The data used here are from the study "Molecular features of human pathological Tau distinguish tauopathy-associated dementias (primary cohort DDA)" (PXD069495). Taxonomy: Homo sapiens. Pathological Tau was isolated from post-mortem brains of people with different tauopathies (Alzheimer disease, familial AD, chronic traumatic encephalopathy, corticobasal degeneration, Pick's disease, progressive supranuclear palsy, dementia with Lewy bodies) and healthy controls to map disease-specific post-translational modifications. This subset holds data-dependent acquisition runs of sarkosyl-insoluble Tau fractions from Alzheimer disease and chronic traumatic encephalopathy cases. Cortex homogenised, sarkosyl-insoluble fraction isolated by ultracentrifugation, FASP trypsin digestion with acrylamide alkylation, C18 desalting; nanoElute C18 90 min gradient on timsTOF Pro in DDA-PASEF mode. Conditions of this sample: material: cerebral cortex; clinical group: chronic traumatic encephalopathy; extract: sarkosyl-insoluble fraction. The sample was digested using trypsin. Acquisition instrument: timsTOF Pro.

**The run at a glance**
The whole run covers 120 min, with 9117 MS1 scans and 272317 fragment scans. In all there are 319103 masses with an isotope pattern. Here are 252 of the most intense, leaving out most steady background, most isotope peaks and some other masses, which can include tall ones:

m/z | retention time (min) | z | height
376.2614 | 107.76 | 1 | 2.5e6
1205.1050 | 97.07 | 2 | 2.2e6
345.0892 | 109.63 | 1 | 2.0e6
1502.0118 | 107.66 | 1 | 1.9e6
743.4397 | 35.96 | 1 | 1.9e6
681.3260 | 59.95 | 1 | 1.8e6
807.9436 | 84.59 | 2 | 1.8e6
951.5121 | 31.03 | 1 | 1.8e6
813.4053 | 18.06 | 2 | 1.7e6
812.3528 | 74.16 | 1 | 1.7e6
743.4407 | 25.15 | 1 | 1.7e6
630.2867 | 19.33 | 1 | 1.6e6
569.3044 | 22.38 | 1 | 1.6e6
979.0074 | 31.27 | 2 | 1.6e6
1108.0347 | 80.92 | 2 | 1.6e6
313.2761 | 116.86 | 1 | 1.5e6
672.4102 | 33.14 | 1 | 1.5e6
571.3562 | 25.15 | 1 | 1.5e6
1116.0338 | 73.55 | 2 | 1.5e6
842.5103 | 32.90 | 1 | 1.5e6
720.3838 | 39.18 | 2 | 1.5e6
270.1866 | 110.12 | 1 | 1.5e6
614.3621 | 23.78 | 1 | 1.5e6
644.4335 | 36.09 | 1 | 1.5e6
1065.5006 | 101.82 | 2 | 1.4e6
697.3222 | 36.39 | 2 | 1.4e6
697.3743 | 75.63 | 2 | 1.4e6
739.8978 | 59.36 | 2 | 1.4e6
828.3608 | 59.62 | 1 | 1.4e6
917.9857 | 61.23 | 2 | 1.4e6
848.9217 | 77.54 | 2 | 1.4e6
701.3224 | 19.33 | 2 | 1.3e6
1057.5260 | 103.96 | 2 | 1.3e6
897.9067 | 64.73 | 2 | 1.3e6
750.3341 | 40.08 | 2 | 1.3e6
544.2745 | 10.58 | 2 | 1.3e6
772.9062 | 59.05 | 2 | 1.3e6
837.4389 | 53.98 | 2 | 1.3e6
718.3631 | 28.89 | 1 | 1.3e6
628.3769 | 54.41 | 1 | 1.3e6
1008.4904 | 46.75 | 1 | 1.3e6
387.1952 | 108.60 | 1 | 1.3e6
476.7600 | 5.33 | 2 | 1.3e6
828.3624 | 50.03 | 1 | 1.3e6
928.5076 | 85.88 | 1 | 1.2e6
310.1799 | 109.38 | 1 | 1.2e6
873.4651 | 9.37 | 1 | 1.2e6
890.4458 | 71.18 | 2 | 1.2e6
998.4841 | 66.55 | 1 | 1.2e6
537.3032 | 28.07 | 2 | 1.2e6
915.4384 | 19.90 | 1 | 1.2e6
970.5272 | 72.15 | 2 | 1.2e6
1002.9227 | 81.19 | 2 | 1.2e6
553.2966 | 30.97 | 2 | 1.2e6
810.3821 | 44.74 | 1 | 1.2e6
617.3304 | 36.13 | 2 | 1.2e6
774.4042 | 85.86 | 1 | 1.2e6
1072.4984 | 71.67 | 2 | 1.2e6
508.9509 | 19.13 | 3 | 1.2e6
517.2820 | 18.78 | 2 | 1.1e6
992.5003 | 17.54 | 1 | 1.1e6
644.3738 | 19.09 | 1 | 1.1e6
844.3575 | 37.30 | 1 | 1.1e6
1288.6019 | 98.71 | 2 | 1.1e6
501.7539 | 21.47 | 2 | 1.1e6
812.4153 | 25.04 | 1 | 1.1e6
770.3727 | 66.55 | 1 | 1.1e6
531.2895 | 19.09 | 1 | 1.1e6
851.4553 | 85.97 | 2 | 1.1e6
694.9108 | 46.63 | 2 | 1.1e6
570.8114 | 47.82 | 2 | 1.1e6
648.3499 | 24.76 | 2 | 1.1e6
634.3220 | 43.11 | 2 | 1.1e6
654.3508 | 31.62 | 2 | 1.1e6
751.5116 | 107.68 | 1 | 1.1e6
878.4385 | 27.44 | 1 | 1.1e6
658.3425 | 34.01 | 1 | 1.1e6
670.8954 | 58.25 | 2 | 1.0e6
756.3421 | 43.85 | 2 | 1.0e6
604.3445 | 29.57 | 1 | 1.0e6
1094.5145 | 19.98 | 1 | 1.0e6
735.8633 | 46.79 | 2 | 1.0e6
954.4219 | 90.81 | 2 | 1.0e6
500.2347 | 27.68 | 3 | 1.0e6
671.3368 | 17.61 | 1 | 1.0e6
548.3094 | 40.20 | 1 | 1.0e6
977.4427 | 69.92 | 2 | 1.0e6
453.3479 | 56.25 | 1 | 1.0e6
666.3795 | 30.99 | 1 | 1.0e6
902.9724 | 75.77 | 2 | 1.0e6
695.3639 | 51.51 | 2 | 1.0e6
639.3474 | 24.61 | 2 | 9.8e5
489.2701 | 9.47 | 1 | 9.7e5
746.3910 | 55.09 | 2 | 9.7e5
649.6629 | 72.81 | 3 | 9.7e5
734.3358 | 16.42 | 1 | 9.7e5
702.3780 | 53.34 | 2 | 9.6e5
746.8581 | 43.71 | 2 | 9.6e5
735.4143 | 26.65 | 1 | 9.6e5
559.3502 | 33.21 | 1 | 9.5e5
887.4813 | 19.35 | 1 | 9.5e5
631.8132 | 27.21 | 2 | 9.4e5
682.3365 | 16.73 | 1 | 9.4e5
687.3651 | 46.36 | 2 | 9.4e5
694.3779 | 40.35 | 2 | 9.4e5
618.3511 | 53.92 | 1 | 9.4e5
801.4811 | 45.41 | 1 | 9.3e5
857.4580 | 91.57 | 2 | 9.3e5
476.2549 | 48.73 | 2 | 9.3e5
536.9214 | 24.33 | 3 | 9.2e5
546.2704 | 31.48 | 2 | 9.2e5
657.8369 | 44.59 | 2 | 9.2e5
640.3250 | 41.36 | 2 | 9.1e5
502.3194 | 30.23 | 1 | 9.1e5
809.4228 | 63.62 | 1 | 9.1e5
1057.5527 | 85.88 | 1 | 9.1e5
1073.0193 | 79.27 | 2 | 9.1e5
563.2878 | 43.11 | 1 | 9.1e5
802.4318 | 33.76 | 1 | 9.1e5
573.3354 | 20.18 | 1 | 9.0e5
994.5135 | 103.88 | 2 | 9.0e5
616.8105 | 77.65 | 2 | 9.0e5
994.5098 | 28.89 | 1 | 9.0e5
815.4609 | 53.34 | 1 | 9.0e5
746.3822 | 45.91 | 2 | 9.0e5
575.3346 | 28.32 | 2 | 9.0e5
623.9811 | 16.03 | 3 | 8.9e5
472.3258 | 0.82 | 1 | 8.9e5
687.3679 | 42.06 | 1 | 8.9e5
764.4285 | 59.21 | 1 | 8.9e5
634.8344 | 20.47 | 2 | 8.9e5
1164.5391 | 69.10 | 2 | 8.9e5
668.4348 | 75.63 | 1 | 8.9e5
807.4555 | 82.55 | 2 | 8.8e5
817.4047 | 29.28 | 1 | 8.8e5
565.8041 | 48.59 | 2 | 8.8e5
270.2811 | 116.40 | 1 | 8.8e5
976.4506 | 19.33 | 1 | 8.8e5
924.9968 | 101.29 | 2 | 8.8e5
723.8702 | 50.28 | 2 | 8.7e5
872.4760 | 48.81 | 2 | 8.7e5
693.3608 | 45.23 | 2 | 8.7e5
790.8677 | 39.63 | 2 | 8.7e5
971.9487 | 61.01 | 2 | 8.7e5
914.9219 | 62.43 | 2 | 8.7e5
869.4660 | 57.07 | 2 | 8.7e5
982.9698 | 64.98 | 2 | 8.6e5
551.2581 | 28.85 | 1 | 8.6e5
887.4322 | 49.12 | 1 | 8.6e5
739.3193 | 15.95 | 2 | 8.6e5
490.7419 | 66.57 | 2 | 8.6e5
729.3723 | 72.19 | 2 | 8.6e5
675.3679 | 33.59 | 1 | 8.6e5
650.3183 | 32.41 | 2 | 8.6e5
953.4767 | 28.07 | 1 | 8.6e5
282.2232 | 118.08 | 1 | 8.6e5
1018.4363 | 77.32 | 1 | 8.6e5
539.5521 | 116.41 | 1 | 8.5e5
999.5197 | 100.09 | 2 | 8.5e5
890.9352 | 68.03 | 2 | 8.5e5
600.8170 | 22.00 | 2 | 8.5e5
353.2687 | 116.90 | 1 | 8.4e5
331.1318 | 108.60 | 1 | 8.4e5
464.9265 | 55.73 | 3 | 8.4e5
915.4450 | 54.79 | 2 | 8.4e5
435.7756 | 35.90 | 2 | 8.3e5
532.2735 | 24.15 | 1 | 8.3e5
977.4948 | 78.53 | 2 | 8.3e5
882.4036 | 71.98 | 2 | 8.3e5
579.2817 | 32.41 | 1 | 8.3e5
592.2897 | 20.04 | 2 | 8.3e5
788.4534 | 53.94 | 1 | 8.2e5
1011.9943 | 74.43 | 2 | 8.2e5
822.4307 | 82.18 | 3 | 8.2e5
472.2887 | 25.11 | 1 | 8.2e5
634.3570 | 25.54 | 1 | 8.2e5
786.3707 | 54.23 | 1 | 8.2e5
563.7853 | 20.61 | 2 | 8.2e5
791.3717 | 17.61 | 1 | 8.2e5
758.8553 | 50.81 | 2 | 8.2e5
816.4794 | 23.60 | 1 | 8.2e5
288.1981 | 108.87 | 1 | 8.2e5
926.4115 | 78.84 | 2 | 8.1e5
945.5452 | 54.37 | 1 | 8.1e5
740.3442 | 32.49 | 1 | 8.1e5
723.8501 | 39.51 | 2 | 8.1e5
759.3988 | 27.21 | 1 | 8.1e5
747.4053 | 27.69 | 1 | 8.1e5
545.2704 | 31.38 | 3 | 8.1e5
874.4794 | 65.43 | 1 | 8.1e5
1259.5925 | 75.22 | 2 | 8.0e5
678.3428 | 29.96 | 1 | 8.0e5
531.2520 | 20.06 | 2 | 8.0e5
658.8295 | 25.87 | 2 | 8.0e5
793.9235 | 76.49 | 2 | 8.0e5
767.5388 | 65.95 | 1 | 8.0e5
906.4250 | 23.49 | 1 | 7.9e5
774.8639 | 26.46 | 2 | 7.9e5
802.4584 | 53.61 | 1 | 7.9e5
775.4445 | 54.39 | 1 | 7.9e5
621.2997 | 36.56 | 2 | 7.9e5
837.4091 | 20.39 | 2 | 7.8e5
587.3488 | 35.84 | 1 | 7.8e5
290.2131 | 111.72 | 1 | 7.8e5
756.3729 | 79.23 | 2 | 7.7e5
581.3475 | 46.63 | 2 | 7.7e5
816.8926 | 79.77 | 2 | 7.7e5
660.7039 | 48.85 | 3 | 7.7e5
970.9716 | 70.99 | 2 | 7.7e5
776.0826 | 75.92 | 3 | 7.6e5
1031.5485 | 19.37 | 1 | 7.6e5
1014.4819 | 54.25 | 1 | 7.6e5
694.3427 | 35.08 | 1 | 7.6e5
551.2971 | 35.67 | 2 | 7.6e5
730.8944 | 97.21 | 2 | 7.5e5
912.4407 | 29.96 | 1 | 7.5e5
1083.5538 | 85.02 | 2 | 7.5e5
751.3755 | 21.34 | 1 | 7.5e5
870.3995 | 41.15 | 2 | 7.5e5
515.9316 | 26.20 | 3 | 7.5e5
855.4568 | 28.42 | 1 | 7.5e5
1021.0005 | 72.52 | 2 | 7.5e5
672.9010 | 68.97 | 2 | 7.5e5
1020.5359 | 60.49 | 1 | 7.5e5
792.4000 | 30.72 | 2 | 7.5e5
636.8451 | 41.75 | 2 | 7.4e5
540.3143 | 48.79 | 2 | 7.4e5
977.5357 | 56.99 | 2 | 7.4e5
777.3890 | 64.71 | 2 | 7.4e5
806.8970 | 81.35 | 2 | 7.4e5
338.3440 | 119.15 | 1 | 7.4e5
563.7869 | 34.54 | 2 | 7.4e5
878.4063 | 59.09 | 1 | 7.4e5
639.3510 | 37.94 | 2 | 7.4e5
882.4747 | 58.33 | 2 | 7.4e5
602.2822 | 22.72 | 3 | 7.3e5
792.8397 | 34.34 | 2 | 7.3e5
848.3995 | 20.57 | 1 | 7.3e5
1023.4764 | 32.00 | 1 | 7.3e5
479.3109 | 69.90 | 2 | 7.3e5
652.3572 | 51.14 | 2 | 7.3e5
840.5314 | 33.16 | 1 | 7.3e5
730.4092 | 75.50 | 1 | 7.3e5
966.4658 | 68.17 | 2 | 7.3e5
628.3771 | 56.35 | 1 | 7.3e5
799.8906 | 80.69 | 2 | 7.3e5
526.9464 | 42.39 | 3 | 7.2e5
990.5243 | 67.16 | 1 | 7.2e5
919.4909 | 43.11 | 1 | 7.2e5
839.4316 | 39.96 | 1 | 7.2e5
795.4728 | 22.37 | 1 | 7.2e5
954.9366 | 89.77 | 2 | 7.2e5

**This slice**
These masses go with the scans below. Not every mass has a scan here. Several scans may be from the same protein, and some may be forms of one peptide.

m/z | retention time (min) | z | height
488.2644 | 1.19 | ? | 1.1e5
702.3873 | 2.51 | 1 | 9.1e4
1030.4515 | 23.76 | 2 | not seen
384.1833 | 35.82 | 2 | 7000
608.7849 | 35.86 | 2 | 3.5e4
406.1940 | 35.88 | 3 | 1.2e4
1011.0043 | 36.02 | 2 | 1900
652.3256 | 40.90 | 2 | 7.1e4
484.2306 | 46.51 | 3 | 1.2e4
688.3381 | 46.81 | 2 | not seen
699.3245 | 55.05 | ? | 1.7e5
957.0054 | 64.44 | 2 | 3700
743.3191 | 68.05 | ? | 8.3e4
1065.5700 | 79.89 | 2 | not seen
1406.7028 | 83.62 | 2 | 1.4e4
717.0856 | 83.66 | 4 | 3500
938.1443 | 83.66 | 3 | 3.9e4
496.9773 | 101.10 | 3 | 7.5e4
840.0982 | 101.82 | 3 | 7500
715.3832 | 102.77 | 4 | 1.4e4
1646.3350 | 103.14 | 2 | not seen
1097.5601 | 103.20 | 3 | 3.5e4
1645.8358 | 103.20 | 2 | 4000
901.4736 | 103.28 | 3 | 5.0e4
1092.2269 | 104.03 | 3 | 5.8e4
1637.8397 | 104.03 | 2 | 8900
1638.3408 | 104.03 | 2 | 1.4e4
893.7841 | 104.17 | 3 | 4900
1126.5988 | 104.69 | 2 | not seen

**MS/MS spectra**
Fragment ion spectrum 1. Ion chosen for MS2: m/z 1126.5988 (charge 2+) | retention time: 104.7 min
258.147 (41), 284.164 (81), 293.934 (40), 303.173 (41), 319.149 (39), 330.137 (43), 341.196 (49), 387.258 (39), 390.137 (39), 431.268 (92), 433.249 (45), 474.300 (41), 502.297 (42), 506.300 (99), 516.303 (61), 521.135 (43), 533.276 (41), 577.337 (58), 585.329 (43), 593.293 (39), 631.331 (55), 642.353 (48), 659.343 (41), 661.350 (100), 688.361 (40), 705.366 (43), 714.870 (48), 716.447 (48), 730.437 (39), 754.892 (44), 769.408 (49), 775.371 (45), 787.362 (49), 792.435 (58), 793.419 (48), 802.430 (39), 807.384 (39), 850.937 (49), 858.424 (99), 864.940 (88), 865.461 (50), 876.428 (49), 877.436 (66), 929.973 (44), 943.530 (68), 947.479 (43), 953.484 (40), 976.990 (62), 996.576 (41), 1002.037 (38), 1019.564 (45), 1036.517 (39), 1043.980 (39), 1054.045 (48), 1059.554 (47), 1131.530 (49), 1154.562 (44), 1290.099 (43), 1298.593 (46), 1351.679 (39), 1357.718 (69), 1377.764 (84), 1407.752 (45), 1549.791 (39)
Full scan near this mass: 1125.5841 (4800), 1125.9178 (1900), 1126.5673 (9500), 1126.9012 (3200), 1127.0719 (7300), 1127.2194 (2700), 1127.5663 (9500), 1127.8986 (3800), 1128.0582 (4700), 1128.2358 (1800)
Proposed peptide: STLITDGSTPINLFNTAFGLLG
ID confidence: fairly confident, 90%
Source protein: Major vault protein (MVP, Q14764)
Peak annotations: 858.424 is b9-18; 506.300 is y5; 284.164 is b3-18; 516.303 is b5; 577.337 is y6; 792.435 is y8; 631.331 is b6; 876.428 is b9; 775.371 is b8; 688.361 is b7

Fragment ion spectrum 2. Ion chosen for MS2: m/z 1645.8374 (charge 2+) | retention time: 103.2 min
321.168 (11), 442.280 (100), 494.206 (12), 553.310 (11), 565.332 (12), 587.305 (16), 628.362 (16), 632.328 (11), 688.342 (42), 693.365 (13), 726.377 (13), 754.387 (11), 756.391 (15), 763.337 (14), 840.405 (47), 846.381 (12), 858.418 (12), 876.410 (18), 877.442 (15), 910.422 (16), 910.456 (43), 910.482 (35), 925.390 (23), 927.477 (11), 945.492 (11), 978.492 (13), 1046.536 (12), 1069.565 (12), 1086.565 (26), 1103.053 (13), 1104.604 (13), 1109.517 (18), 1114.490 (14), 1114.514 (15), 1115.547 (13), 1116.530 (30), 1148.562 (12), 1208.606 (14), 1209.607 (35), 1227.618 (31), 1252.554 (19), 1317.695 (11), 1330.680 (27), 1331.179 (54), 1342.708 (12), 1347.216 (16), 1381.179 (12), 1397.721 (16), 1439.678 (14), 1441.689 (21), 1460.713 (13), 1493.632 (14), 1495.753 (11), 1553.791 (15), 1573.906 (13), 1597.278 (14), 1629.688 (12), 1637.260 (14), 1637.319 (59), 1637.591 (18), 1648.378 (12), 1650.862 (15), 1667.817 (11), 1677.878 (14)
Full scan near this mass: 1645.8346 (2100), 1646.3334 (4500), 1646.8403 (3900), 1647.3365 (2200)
Proposed peptide: STLITDGSTPINLFNTAFGLLGM(+15.99)GPEGQPLGR
ID confidence: fairly confident, 90%
Source protein: Major vault protein (MVP, Q14764)
Peak annotations: 442.280 is y4; 1637.319 is precursor-17(2+); 1331.179 is y26(2+) 13C; 688.342 is b7; 1209.607 is y12-18; 910.482 is y9; 1227.618 is y12; 1330.680 is y26(2+); 1086.565 is b11; 1397.721 is y14; 1114.514 is y11; 756.391 is y7; 1103.053 is y21(2+); 858.418 is b9-18; 553.310 is y5-17

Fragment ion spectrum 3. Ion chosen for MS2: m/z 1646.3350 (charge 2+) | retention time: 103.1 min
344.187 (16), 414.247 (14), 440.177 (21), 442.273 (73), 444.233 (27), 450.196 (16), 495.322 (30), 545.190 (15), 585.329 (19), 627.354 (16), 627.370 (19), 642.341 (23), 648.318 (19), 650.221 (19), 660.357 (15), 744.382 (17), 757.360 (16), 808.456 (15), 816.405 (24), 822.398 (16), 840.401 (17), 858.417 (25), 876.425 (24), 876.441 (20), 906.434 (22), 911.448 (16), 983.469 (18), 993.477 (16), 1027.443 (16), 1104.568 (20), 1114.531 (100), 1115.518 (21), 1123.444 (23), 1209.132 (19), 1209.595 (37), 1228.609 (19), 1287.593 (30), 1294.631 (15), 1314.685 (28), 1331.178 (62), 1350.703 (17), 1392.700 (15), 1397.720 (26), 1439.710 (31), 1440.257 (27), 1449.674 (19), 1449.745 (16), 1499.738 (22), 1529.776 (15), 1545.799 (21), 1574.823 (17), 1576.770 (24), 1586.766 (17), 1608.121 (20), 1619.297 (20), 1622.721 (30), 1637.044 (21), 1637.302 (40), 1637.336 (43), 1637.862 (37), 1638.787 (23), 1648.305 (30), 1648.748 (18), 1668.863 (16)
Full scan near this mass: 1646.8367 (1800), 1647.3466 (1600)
Proposed peptide: STLITDGSTPIN(+0.98)LFNTAFGLLGM(+15.99)GPEGQPLGR
ID confidence: tentative, 45%
Also possible: STLITDGSTPINLFN(+0.98)TAFGLLGM(+15.99)GPEGQPLGR, doubtful, 5%; anything else, tentative, 50%
The site of the modification is ambiguous.
Source protein: Major vault protein (MVP, Q14764), if the peptide is right
Peak annotations (top candidate): 1114.531 is y11; 442.273 is y4; 1331.178 is y26(2+); 1637.336 is precursor-18(2+); 1209.595 is y12-18; 1314.685 is b13; 1397.720 is y14; 858.417 is b9-18; 876.425 is b9; 627.354 is y6; 757.360 is b8-18

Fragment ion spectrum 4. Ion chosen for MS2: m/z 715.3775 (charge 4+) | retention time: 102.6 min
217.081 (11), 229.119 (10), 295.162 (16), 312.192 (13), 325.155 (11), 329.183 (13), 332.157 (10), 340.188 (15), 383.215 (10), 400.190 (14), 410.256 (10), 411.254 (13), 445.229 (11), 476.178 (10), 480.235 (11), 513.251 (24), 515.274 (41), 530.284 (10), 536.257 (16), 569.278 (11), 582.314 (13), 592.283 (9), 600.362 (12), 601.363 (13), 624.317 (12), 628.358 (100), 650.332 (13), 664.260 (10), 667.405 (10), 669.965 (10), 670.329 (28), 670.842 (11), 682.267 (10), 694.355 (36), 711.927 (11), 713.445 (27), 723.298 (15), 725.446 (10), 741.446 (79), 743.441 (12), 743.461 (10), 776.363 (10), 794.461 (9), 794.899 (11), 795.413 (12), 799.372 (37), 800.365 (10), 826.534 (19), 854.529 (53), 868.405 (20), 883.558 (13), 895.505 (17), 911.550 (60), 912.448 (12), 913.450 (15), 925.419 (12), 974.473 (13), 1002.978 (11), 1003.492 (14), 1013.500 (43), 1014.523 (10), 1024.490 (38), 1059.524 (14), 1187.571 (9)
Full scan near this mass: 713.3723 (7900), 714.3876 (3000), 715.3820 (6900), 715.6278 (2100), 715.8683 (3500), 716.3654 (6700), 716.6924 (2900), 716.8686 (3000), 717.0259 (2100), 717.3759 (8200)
Proposed peptide: RALC(+71.04)LLLGPDFFTDVITIETADHAR
ID confidence: confident, 99%
Source protein: Major vault protein (MVP, Q14764)
Peak annotations: 628.358 is b5; 741.446 is b6; 911.550 is b8; 854.529 is b7; 1013.500 is y9; 515.274 is b4; 799.372 is y7; 670.329 is y6; 713.445 is a6; 826.534 is a7; 723.298 is PDFFTD internal; 400.190 is y7(2+); 1059.524 is y19(2+); 883.558 is a8; 974.473 is y17(2+); 600.362 is a5; 912.448 is y8; 670.842 is y12(2+); 217.081 is TD internal; 480.235 is y4-18; 569.278 is y5; 1002.978 is y18(2+); 445.229 is TIET internal; 794.899 is y14(2+); 383.215 is y3

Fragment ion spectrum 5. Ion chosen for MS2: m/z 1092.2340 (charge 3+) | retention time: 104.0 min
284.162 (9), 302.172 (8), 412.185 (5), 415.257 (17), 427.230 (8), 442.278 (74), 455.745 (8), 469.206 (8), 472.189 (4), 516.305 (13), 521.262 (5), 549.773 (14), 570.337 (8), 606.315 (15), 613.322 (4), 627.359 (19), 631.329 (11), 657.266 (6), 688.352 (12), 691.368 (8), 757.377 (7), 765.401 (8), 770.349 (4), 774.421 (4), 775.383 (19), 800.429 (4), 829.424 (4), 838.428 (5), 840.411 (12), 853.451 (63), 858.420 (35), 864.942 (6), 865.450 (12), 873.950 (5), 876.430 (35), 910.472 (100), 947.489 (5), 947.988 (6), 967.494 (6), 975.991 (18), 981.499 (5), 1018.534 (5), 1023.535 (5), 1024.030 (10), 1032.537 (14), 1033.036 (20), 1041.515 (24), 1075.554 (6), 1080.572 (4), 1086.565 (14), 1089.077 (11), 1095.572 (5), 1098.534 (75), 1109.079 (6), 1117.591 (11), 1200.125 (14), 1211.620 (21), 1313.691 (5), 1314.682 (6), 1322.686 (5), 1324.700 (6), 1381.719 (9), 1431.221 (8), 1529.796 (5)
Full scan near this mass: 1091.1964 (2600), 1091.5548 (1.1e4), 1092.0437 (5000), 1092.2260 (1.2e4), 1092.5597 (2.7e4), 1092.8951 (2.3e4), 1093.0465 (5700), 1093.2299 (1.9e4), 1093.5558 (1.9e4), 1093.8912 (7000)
Compared with scan 2, this peptide measures about 15.98 Da lighter. Shared peaks include that scan's b7, b11, y4 and y9. Moved by the same mass, divided by the ion's charge: that scan's y11 to 1098.534, y12 to 1211.620, y14 to 1381.719, y26(2+) to 1322.686.
Proposed peptide: STLITDGSTPINLFNTAFGLLGMGPEGQPLGR
ID confidence: confident, 99%
Source protein: Major vault protein (MVP, Q14764)
Peak annotations: 910.472 is y9; 1098.534 is y11; 442.278 is y4; 853.451 is y8; 876.430 is b9; 858.420 is b9-18; 1041.515 is y10; 1211.620 is y12; 627.359 is y6; 775.383 is b8; 415.257 is b4; 606.315 is y12(2+); 1200.125 is y23(2+); 549.773 is y11(2+); 1086.565 is b11; 516.305 is b5; 688.352 is b7; 631.329 is b6; 1381.719 is y14; 284.162 is b3-18; 427.230 is y8(2+); 691.368 is y14(2+); 455.745 is y9(2+); 570.337 is y5; 302.172 is b3; 757.377 is b8-18; 1324.700 is y13; 521.262 is y10(2+); 1313.691 is b13; 412.185 is PEGQ internal; 981.499 is y19(2+); 1322.686 is y26(2+); 800.429 is y16(2+); 613.322 is b6-18

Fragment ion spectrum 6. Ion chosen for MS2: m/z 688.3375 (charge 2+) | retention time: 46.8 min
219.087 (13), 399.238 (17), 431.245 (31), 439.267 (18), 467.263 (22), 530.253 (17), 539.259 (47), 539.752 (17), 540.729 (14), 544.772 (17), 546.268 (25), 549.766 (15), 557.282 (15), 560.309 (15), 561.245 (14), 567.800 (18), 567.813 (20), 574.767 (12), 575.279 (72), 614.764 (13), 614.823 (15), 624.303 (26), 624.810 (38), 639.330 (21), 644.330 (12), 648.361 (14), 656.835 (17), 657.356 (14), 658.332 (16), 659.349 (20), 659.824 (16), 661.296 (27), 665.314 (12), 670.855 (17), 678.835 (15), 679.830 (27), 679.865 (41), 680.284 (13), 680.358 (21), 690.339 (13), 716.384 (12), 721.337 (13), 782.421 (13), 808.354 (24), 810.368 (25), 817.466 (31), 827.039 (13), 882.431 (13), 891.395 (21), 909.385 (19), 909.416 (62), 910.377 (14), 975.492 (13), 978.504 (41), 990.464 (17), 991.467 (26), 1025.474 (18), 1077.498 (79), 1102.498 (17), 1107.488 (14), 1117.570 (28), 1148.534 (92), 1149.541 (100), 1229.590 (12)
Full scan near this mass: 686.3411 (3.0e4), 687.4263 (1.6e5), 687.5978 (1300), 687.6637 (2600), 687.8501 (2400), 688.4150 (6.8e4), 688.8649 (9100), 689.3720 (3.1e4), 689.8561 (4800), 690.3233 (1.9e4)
Proposed peptide: GAVASVT(-18.01)FDDFHK
ID confidence: tentative, 50%
Also possible: GAVAS(-18.01)VTFDDFHK, doubtful, 30%; anything else, doubtful, 20%
The site of the modification is ambiguous.
Source protein: Major vault protein (MVP, Q14764), if the peptide is right
Peak annotations (top candidate): 1149.541 is y10 13C; 1148.534 is y10; 1077.498 is y9; 539.259 is y9(2+); 624.810 is y11(2+) 13C; 431.245 is y3; 661.296 is y5; 679.830 is precursor-17(2+); 624.303 is y11(2+); 546.268 is y4; 808.354 is y6; 467.263 is b6-18; 891.395 is y7; 990.464 is y8; 530.253 is y9-18(2+); 659.824 is y12(2+); 574.767 is y10(2+); 1229.590 is y11-18

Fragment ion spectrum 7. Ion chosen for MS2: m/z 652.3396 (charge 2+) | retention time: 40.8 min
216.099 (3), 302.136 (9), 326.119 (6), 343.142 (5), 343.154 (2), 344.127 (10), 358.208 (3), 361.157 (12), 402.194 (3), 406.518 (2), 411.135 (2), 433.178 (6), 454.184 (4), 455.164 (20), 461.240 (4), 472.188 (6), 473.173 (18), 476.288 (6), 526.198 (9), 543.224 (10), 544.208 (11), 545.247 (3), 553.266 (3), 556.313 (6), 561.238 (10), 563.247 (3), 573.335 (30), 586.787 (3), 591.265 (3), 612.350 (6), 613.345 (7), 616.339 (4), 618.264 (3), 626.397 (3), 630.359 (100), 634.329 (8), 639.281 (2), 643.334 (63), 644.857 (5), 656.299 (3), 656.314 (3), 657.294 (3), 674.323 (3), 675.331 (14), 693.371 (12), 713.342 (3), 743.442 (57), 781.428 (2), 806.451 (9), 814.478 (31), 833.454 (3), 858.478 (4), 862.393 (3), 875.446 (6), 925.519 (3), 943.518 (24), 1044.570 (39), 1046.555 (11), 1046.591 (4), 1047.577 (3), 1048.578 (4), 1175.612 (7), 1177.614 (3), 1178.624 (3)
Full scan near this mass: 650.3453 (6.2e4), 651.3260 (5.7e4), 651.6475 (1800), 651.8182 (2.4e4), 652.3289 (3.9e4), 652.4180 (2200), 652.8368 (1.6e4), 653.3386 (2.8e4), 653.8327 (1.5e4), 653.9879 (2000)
Proposed peptide: QMTEAIGPSTIR
ID confidence: confident, 99%
Source protein: Major vault protein (MVP, Q14764)
Peak annotations: 630.359 is y6; 643.334 is precursor-18(2+); 743.442 is y7; 1044.570 is y10; 814.478 is y8; 573.335 is y5; 943.518 is y9; 473.173 is b4-17; 361.157 is b3; 544.208 is b5-17; 543.224 is b5-18; 561.238 is b5; 344.127 is b3-17; 302.136 is TEA internal; 1175.612 is y11; 612.350 is y6-18; 433.178 is MTEA internal; 472.188 is b4-18; 476.288 is y4; 556.313 is y5-17; 343.142 is b3-18; 656.314 is b6-18; 713.342 is b7-18; 657.294 is b6-17; 674.323 is b6; 925.519 is y9-18

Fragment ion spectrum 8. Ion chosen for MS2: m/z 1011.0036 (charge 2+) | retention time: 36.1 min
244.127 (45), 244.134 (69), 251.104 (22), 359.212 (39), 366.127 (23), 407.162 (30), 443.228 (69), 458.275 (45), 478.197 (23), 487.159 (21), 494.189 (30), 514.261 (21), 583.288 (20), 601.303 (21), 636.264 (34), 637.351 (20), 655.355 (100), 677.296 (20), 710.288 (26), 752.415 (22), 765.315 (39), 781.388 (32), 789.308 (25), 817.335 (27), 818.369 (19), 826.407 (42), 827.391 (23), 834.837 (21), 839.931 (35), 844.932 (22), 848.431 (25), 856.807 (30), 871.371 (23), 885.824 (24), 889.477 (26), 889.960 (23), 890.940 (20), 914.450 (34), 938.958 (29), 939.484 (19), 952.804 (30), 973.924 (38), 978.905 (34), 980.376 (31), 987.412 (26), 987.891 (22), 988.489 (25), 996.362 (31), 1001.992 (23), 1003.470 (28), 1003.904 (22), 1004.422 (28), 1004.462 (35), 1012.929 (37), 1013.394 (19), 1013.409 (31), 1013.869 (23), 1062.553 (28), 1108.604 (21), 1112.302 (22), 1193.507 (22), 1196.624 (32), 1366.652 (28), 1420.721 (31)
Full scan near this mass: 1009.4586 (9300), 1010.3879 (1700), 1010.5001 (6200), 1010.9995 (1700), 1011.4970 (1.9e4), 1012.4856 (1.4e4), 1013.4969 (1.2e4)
Proposed peptide: RVASGPSPGEGISPQSAQAPQ
ID confidence: tentative, 45%
Also possible: anything else, tentative, 55%
Source protein: Major vault protein (MVP, Q14764), if the peptide is right
Peak annotations: 655.355 is b7; 443.228 is y4; 244.127 is y2; 826.407 is y8; 781.388 is b17-17(2+); 1420.721 is b15; 1366.652 is y14; 1001.992 is precursor-18(2+); 844.932 is b18-18(2+); 752.415 is b8; 514.261 is y5; 601.303 is y6; 583.288 is y6-18; 637.351 is b7-18

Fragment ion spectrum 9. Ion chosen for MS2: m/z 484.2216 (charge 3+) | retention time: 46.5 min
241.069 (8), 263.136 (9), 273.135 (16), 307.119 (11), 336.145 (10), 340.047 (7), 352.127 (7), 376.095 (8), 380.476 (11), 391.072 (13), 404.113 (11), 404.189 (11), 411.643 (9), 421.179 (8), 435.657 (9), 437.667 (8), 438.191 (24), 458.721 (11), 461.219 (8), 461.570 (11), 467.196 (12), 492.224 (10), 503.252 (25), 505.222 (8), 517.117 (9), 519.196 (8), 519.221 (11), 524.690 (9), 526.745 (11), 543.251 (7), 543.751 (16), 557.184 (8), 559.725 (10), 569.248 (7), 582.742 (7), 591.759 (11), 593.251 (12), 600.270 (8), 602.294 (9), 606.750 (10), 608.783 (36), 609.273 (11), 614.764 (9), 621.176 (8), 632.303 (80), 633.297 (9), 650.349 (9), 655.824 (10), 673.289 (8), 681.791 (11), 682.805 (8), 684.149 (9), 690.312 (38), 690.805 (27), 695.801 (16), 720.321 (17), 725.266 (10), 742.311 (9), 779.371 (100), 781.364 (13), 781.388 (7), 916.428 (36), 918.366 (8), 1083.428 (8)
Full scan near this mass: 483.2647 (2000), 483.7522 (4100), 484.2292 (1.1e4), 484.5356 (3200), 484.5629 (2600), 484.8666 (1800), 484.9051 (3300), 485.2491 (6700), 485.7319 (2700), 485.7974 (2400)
Proposed peptide: AYNWHFEVNDR
ID confidence: confident, 99%
Source protein: Major vault protein (MVP, Q14764)
Peak annotations: 779.371 is y6; 632.303 is y5; 690.312 is y10(2+); 916.428 is y7; 608.783 is y9(2+); 503.252 is y4; 438.191 is NWH internal; 404.189 is y3; 458.721 is y7(2+); 681.791 is y10-17(2+); 600.270 is y9-17(2+); 543.251 is y8-17(2+)

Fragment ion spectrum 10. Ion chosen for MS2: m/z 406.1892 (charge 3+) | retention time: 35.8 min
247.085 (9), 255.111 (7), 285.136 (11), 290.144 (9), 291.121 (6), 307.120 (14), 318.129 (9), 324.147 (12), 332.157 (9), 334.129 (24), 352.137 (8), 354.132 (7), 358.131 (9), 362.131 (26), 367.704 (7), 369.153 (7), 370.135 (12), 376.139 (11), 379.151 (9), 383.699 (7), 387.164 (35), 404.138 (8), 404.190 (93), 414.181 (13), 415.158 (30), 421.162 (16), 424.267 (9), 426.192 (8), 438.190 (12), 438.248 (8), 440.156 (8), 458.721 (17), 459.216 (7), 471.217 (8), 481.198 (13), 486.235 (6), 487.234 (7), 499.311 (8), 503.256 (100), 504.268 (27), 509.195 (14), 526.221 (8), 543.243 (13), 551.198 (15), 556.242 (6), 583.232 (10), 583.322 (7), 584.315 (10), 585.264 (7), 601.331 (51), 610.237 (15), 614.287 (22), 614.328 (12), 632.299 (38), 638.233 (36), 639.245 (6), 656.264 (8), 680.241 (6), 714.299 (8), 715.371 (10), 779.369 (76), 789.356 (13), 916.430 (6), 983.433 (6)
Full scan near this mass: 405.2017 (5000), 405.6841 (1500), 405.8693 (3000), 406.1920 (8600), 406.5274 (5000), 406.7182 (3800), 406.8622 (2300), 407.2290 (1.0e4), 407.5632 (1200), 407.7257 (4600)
Relative to scan 9, this peptide measures about 234.10 Da lighter. The peaks in common include scan 9's y3, y4, y5, y6, y7 and y7(2+).
Proposed peptide: NWHFEVNDR
ID confidence: confident, 99%
Source protein: Major vault protein (MVP, Q14764)
Peak annotations: 503.256 is y4; 404.190 is y3; 779.369 is y6; 632.299 is y5; 387.164 is y3-17; 614.287 is y5-18; 458.721 is y7(2+); 421.162 is b3-17; 414.181 is HFE internal; 543.243 is y8-17(2+); 324.147 is WH internal; 438.190 is b3; 285.136 is HF internal; 290.144 is y2; 714.299 is b5; 471.217 is WHF internal; 585.264 is b4; 486.235 is y4-17; 916.430 is y7

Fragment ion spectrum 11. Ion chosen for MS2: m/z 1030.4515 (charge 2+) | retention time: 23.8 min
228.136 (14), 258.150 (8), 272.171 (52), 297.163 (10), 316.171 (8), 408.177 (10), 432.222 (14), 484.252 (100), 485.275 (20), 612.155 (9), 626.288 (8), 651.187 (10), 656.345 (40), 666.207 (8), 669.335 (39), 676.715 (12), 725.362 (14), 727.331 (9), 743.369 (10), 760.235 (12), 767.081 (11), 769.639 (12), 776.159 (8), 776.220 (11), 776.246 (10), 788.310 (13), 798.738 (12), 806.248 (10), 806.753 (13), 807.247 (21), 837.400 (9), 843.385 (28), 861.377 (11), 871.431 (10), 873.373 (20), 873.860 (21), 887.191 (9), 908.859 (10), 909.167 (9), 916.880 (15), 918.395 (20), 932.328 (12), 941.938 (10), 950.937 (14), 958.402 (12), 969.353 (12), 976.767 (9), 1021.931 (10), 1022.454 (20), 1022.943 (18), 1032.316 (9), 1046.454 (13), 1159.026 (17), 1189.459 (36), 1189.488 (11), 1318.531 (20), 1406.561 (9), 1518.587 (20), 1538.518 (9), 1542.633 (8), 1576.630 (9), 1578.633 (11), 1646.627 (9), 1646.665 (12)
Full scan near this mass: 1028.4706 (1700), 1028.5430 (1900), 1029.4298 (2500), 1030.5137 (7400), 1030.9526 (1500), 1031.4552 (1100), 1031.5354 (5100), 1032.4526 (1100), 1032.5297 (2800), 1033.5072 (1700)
Proposed peptide: VQSVAGNSQC(+71.04)GDC(+71.04)GQPDPR
ID confidence: confident, 99%
Source protein: Arf-GAP with coiled-coil, ANK repeat and PH domain-containing protein 3 (ACAP3, Q96P50)
Peak annotations: 484.252 is y4; 272.171 is y2; 656.345 is b7; 669.335 is y6; 1189.459 is y10; 843.385 is y7; 873.373 is y16(2+); 1518.587 is y13; 485.275 is b5; 916.880 is y17(2+); 725.362 is b8-18; 228.136 is b2; 788.310 is y14(2+); 1646.665 is y15; 958.402 is y8; 743.369 is b8; 871.431 is b9; 1021.931 is precursor-17(2+); 1576.630 is b15

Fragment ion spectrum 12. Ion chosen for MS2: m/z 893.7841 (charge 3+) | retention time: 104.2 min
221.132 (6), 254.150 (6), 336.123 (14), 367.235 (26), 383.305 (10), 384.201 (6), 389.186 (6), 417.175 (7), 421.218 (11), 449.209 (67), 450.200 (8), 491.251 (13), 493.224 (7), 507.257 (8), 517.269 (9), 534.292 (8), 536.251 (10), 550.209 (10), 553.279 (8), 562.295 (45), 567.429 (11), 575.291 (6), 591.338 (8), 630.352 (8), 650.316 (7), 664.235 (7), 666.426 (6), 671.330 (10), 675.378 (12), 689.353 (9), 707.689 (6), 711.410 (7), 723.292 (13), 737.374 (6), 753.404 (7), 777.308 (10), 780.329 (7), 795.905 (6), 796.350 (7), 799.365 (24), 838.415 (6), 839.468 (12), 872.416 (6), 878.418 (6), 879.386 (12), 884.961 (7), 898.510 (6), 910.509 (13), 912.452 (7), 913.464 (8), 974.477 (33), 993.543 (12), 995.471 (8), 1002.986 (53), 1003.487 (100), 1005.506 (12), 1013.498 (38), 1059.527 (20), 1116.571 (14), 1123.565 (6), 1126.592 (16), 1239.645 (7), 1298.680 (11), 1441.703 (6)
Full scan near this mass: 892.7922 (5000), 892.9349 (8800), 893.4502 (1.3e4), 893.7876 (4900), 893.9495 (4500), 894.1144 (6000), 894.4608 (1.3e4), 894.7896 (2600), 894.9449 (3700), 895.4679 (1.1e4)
Proposed peptide: ALC(+47.98)LLLGPDFFTDVITIETADHAR
ID confidence: tentative, 40%
Also possible: anything else, tentative, 60%
Source protein: Major vault protein (MVP, Q14764), if the peptide is right
Peak annotations: 1003.487 is y18(2+) 13C; 449.209 is b4; 1002.986 is y18(2+); 562.295 is b5; 1013.498 is y9; 974.477 is y17(2+); 799.365 is y7; 1059.527 is y19(2+); 1126.592 is y10; 336.123 is b3; 491.251 is LC(+47.98)LL internal; 675.378 is b6; 507.257 is y9(2+); 995.471 is y9-18; 417.175 is GPDF internal; 912.452 is y8; 1441.703 is y13

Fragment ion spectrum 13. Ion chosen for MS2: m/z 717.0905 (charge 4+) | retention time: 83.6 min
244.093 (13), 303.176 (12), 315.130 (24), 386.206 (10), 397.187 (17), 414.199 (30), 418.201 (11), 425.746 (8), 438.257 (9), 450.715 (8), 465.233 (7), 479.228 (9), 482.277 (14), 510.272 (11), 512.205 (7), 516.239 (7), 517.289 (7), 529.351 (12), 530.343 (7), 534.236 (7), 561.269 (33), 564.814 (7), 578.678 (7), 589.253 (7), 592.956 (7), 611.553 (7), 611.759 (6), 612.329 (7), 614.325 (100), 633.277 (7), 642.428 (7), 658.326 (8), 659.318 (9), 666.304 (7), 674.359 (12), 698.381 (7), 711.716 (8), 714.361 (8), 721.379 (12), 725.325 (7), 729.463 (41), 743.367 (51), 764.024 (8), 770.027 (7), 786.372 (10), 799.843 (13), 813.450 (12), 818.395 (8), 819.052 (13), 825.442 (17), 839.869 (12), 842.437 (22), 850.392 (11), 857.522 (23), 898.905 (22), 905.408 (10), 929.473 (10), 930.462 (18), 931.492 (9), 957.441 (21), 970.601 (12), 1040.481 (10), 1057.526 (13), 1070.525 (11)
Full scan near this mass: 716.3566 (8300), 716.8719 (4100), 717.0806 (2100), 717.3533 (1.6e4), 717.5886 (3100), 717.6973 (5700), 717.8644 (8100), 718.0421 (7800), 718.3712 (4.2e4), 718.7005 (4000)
Proposed peptide: DQAVFPQNGLVVSSVDVQSVEPVDQR plus an iron(III) ion in place of three protons (+52.911 Da), site not determined
ID confidence: fairly confident, 90%
Source protein: Major vault protein (MVP, Q14764)
Peak annotations: 614.325 is y5; 743.367 is y6; 561.269 is b5; 414.199 is b4; 315.130 is b3; 842.437 is y7; 957.441 is b9; 1057.526 is y9; 244.093 is b2; 839.869 is y15-18(2+); 303.176 is y2; 1070.525 is b10; 418.201 is y3; 1040.481 is y19(2+); 386.206 is a4; 786.372 is b7; 929.473 is y8; 658.326 is b6; 465.233 is y8(2+)

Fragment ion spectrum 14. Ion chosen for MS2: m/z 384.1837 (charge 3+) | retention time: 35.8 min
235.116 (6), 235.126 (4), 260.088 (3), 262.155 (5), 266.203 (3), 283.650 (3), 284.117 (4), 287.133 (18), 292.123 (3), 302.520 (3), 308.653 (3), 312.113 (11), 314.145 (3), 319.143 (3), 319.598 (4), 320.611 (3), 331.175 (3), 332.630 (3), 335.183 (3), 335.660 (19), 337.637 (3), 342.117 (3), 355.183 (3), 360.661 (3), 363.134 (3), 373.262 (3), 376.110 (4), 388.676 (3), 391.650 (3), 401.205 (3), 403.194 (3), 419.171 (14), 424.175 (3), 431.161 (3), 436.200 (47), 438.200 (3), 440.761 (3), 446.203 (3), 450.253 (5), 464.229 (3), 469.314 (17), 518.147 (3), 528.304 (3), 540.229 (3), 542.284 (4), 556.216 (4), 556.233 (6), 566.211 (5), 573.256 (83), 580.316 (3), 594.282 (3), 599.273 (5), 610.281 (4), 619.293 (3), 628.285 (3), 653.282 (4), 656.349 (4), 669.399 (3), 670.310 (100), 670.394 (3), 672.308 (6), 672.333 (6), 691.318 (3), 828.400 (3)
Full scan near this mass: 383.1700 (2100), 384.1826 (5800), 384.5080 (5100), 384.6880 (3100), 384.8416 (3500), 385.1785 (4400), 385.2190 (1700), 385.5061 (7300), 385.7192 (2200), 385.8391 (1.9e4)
Proposed peptide: none found

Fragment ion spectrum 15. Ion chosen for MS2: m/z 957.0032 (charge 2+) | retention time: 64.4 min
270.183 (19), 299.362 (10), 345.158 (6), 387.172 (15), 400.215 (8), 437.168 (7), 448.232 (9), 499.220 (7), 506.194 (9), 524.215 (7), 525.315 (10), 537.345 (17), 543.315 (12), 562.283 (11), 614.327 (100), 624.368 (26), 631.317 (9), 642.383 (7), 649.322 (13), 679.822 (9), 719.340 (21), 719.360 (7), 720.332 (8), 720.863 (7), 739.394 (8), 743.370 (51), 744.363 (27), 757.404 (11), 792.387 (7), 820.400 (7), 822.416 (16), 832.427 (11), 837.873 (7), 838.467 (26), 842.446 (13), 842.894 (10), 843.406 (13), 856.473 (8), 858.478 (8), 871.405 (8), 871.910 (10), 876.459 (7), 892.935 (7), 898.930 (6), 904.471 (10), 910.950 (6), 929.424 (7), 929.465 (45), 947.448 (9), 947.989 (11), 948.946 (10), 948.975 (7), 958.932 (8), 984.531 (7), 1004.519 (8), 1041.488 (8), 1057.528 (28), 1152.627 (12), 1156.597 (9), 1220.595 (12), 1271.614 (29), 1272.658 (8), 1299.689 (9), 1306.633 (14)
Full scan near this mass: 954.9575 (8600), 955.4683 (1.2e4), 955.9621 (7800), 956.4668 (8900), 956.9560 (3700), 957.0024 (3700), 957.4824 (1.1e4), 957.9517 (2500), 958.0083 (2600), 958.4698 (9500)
Relative to scan 13, the neutral mass is about 952.34 Da lighter. Recurring here: that scan's y5, y6, y7, y8 and y9.
Proposed peptide: GLVVSSVDVQSVEPVDQR
ID confidence: confident, 99%
Source protein: Major vault protein (MVP, Q14764)
Peak annotations: 614.327 is y5; 743.370 is y6; 929.465 is y8; 1271.614 is y11; 1057.528 is y9; 838.467 is b9-18; 624.368 is b7-18; 270.183 is b3; 822.416 is y15(2+); 842.446 is y7; 543.315 is b6; 1152.627 is b12-18; 757.404 is b8; 947.989 is precursor-18(2+); 1156.597 is y10; 1299.689 is b13; 856.473 is b9; 739.394 is b8-18; 642.383 is b7; 720.863 is y13-17(2+); 984.531 is b10

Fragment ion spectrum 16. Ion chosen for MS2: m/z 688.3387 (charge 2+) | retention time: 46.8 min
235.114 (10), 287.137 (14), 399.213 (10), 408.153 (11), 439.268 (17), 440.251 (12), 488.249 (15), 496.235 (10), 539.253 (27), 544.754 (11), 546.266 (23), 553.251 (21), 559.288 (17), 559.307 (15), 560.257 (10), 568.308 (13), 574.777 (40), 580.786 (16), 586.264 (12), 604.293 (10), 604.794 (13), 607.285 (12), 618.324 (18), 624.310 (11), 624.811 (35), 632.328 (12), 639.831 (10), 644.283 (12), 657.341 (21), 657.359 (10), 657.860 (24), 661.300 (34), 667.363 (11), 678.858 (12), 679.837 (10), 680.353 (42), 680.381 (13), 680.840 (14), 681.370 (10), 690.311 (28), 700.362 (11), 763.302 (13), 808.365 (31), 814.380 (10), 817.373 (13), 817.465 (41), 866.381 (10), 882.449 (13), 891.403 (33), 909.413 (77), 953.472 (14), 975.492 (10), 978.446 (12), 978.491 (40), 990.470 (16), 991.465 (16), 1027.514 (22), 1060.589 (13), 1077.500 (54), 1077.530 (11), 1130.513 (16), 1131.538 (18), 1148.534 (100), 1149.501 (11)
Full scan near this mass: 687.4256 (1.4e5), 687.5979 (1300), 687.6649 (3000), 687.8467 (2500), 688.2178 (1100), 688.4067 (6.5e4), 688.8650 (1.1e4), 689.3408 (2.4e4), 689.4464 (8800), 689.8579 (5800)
Proposed peptide: GAVAS(-18.01)VTFDDFHK
ID confidence: tentative, 40%
Also possible: GAVASVT(-18.01)FDDFHK, doubtful, 30%; anything else, doubtful, 30%
The site of the modification is ambiguous.
Source protein: Major vault protein (MVP, Q14764), if the peptide is right
Peak annotations (top candidate): 1148.534 is y10; 909.413 is y7; 1077.500 is y9; 574.777 is y10(2+); 661.300 is y5; 891.403 is y7-18; 808.365 is y6; 539.253 is y9(2+); 546.266 is y4; 1130.513 is y10-18; 990.470 is y8-18; 991.465 is y8-17; 568.308 is b7; 624.310 is y11(2+); 496.235 is y8-17(2+)

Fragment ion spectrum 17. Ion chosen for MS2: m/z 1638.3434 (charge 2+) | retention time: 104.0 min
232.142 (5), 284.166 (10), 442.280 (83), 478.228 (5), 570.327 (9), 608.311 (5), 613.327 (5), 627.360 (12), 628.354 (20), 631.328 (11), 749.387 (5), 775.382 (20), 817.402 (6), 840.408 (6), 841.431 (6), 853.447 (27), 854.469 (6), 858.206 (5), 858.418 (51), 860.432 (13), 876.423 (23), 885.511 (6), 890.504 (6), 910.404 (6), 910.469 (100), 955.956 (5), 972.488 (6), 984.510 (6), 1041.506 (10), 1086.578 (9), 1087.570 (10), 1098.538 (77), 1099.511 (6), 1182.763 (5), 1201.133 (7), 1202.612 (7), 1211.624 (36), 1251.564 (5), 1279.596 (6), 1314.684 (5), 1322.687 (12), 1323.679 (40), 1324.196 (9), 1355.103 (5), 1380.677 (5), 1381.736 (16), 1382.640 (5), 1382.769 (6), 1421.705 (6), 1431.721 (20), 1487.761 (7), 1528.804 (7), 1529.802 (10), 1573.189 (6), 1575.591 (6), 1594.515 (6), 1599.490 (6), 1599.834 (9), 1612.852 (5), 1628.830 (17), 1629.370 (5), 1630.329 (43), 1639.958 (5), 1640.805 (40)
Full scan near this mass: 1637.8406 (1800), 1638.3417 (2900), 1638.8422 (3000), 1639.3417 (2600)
Compared with scan 5, this peptide measures about 0.99 Da heavier. Recurring here: scan 5's y5, y6, y8, y9, y10, y11, y12 and y14. Shifted by that mass: that scan's b13 to 1314.684.
Proposed peptide: STLITDGSTPIN(+0.98)LFNTAFGLLGMGPEGQPLGR
ID confidence: leaning, 80%
Also possible: STLITDGSTPINLFNTAFGLLGMGPEGQPLGR picked at isotope +1, doubtful, 5%; STLITDGSTPINLFN(+0.98)TAFGLLGMGPEGQPLGR, doubtful, 5%
Source protein: Major vault protein (MVP, Q14764)
Peak annotations (top candidate): 910.469 is y9; 442.280 is y4; 1098.538 is y11; 858.418 is b9-18; 1211.624 is y12; 853.447 is y8; 876.423 is b9; 775.382 is b8; 1381.736 is y14; 627.360 is y6; 631.328 is b6; 1529.802 is y15 13C; 1041.506 is y10; 570.327 is y5; 1086.578 is b11; 1599.834 is y16; 1528.804 is y15; 1487.761 is y29(2+); 972.488 is y19-18(2+); 1314.684 is b13; 232.142 is y2; 1380.677 is y27(2+); 613.327 is b6-18

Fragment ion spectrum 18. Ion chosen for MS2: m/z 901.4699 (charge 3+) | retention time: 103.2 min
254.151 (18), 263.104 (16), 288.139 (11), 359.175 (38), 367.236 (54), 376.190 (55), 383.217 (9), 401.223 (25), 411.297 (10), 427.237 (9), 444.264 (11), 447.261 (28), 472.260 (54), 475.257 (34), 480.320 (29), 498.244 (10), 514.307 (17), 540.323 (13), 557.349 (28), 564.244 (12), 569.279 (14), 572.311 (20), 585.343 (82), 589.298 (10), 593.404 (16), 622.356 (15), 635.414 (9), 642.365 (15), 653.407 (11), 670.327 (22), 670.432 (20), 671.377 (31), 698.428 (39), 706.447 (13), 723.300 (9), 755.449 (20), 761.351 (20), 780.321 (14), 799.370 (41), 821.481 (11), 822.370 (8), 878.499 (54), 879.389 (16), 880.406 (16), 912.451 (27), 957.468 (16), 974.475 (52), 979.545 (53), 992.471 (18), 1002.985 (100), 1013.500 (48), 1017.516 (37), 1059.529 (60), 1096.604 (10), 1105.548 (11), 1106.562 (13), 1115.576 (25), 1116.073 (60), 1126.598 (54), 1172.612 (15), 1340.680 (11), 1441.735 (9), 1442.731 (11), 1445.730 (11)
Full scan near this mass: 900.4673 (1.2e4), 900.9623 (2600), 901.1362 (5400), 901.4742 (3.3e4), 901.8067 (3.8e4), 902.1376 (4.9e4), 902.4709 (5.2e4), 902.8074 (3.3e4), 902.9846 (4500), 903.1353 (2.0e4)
Against scan 4, the neutral mass is about 156.09 Da lighter. Shared peaks include scan 4's y5, y6, y7, y8, y9, y17(2+), y18(2+) and y19(2+). Shifted by that mass: scan 4's b4 to 359.175 (b3 here), b5 to 472.260 (b4 here), b6 to 585.343 (b5 here), b7 to 698.428 (b6 here), b8 to 755.449 (b7 here).
Proposed peptide: ALC(+71.04)LLLGPDFFTDVITIETADHAR
ID confidence: confident, 99%
Source protein: Major vault protein (MVP, Q14764)
Peak annotations: 1002.985 is y18(2+); 585.343 is b5; 1059.529 is y19(2+); 1116.073 is y20(2+); 472.260 is b4; 974.475 is y17(2+); 1013.500 is y9; 799.370 is y7; 698.428 is b6; 359.175 is b3; 557.349 is a5; 912.451 is y8; 401.223 is LC(+71.04)L internal; 670.327 is y6; 755.449 is b7; 670.432 is a6; 514.307 is LC(+71.04)LL internal; 263.104 is DF internal; 1172.612 is y21(2+); 569.279 is y5; 288.139 is LC(+71.04) internal; 1340.680 is y12; 444.264 is a4; 1442.731 is y13 13C; 498.244 is y4; 383.217 is y3; 723.300 is PDFFTD internal; 1441.735 is y13

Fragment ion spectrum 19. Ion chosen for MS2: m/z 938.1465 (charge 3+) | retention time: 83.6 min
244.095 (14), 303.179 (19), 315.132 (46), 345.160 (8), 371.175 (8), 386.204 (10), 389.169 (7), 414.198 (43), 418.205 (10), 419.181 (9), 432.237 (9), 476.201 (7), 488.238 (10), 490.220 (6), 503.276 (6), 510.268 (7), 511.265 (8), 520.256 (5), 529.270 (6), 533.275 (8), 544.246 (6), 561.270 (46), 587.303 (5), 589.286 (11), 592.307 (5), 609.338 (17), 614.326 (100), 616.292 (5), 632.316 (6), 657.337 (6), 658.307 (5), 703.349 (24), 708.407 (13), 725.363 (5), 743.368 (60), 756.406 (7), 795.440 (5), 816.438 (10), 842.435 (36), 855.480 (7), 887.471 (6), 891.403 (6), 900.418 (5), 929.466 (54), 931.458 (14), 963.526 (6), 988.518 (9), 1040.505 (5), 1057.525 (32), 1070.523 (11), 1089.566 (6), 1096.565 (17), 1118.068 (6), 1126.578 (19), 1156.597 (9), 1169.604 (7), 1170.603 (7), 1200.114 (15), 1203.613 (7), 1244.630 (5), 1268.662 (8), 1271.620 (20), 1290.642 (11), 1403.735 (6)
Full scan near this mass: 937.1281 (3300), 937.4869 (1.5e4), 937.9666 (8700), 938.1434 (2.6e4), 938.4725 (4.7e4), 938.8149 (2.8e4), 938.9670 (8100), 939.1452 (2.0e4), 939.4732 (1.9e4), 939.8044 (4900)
Compared with scan 13, this peptide measures about 52.92 Da lighter. Recurring here: scan 13's b10, y2, y3, y5, y6, y7, y8 and y9.
Proposed peptide: DQAVFPQNGLVVSSVDVQSVEPVDQR
ID confidence: confident, 99%
Source protein: Major vault protein (MVP, Q14764)
Peak annotations: 614.326 is y5; 743.368 is y6; 929.466 is y8; 315.132 is b3; 561.270 is b5; 414.198 is b4; 842.435 is y7; 1057.525 is y9; 1271.620 is y11; 303.179 is y2; 1126.578 is y21(2+); 609.338 is PQNGLV internal; 1200.114 is y22(2+); 244.095 is b2; 1070.523 is b10; 386.204 is a4; 418.205 is y3; 1156.597 is y10; 1268.662 is b12; 533.275 is a5; 1170.603 is b11 13C; 1169.604 is b11; 389.169 is SSVD internal; 510.268 is PQNGL internal; 529.270 is y9(2+); 1118.068 is y21-17(2+); 544.246 is b5-17; 1040.505 is y9-17; 725.363 is y6-18; 520.256 is y9-18(2+); 900.418 is b8

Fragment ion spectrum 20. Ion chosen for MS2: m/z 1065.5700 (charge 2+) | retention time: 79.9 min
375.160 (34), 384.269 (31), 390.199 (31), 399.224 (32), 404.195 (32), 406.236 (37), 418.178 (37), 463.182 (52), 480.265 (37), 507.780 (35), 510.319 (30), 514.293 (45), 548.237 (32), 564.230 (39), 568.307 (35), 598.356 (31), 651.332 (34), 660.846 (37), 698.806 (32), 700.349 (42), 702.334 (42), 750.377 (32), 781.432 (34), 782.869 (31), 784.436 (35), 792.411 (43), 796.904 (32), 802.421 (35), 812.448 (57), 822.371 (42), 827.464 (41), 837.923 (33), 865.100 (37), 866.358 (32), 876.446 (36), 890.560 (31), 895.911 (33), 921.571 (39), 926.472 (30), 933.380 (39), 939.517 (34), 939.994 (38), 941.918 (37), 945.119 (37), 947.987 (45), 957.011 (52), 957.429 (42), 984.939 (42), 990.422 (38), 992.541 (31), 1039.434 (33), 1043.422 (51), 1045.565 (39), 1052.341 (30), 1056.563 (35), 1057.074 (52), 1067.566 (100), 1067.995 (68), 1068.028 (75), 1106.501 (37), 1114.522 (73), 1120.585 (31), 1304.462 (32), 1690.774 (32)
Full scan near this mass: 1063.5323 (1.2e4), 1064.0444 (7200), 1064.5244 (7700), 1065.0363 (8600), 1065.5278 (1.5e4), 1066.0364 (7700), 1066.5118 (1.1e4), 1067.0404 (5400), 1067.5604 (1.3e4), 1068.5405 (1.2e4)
Proposed peptide: unassigned

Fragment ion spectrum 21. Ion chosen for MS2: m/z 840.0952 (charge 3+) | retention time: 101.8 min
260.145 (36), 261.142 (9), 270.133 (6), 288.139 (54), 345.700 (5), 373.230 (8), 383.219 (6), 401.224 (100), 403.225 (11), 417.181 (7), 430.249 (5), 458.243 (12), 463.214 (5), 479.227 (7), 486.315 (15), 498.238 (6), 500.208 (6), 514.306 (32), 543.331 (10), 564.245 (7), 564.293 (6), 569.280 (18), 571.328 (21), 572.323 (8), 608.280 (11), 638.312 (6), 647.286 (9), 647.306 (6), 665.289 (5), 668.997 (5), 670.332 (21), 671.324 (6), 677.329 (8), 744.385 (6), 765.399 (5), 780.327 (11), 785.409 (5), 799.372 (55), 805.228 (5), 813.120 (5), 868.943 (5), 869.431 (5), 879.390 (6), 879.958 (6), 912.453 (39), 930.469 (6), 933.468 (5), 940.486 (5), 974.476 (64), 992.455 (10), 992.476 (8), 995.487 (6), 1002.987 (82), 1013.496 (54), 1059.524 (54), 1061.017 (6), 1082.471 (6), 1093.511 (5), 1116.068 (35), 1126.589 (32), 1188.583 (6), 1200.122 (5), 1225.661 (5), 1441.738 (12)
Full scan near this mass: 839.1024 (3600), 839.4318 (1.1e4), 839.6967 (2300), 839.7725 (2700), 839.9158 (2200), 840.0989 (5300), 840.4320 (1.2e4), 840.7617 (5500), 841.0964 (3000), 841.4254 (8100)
Relative to scan 18, the neutral mass is about 184.12 Da lighter. The peaks in common include that scan's y7, y8, y9, y13, y17(2+), y18(2+), y19(2+) and y20(2+). Moved by the same mass: scan 18's b4 to 288.139 (b2 here), b5 to 401.224 (b3 here), b6 to 514.306 (b4 here), b7 to 571.328 (b5 here).
Proposed peptide: C(+71.04)LLLGPDFFTDVITIETADHAR
ID confidence: confident, 99%
Source protein: Major vault protein (MVP, Q14764)
Peak annotations: 401.224 is b3; 1002.987 is y18(2+); 974.476 is y17(2+); 799.372 is y7; 1059.524 is y19(2+); 288.139 is b2; 1013.496 is y9; 912.453 is y8; 260.145 is a2; 1116.068 is y20(2+); 1126.589 is y10; 514.306 is b4; 571.328 is b5; 670.332 is y6; 569.280 is y5; 486.315 is a4; 1441.738 is y13; 543.331 is a5; 373.230 is a3; 383.219 is y3; 744.385 is y20(3+); 930.469 is b8; 498.238 is y4; 995.487 is y9-18; 1225.661 is y11; 765.399 is b7-18

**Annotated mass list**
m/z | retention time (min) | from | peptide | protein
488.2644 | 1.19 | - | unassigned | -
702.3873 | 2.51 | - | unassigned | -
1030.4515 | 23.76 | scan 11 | VQSVAGNSQC(+71.04)GDC(+71.04)GQPDPR | ACAP3
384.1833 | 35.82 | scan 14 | unassigned | -
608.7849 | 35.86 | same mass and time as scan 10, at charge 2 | NWHFEVNDR | MVP
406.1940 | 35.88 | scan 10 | NWHFEVNDR | MVP
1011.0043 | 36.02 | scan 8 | RVASGPSPGEGISPQSAQAPQ (only a guess) | MVP, if the peptide is right
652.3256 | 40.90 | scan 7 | QMTEAIGPSTIR | MVP
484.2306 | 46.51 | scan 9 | AYNWHFEVNDR | MVP
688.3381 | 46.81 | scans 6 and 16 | GAVASVT(-18.01)FDDFHK (uncertain) | MVP, if the peptide is right
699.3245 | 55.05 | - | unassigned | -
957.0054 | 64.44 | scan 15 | GLVVSSVDVQSVEPVDQR | MVP
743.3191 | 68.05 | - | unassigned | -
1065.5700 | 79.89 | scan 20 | unassigned | -
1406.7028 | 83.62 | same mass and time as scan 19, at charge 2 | DQAVFPQNGLVVSSVDVQSVEPVDQR | MVP
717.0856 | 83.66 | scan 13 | DQAVFPQNGLVVSSVDVQSVEPVDQR and an iron(III) ion in place of three protons (+52.911 Da), position not fixed by the fragments | MVP
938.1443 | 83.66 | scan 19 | DQAVFPQNGLVVSSVDVQSVEPVDQR | MVP
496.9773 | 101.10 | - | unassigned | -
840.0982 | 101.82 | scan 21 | C(+71.04)LLLGPDFFTDVITIETADHAR | MVP
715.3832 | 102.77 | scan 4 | RALC(+71.04)LLLGPDFFTDVITIETADHAR | MVP
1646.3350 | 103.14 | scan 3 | STLITDGSTPIN(+0.98)LFNTAFGLLGM(+15.99)GPEGQPLGR (only a guess) | MVP, if the peptide is right
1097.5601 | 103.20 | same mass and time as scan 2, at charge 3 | STLITDGSTPINLFNTAFGLLGM(+15.99)GPEGQPLGR | MVP
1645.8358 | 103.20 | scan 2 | STLITDGSTPINLFNTAFGLLGM(+15.99)GPEGQPLGR | MVP
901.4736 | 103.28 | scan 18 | ALC(+71.04)LLLGPDFFTDVITIETADHAR | MVP
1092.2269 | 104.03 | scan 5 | STLITDGSTPINLFNTAFGLLGMGPEGQPLGR | MVP
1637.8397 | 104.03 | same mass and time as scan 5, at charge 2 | STLITDGSTPINLFNTAFGLLGMGPEGQPLGR | MVP
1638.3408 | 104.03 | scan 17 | STLITDGSTPIN(+0.98)LFNTAFGLLGMGPEGQPLGR (modification uncertain) | MVP
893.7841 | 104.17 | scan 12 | ALC(+47.98)LLLGPDFFTDVITIETADHAR (only a guess) | MVP, if the peptide is right
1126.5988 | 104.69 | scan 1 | STLITDGSTPINLFNTAFGLLG | MVP

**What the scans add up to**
- Scans 1, 2, 4, 5, 7, 9, 10, 13, 15, 17, 18, 19 and 21: 10 peptides of Major vault protein (MVP, Q14764). These scans cover residues 512-536, 542-552, 624-649, 797-808 and 829-860 of its 893 residues. Scans 3, 6, 8, 12 and 16 may belong here too.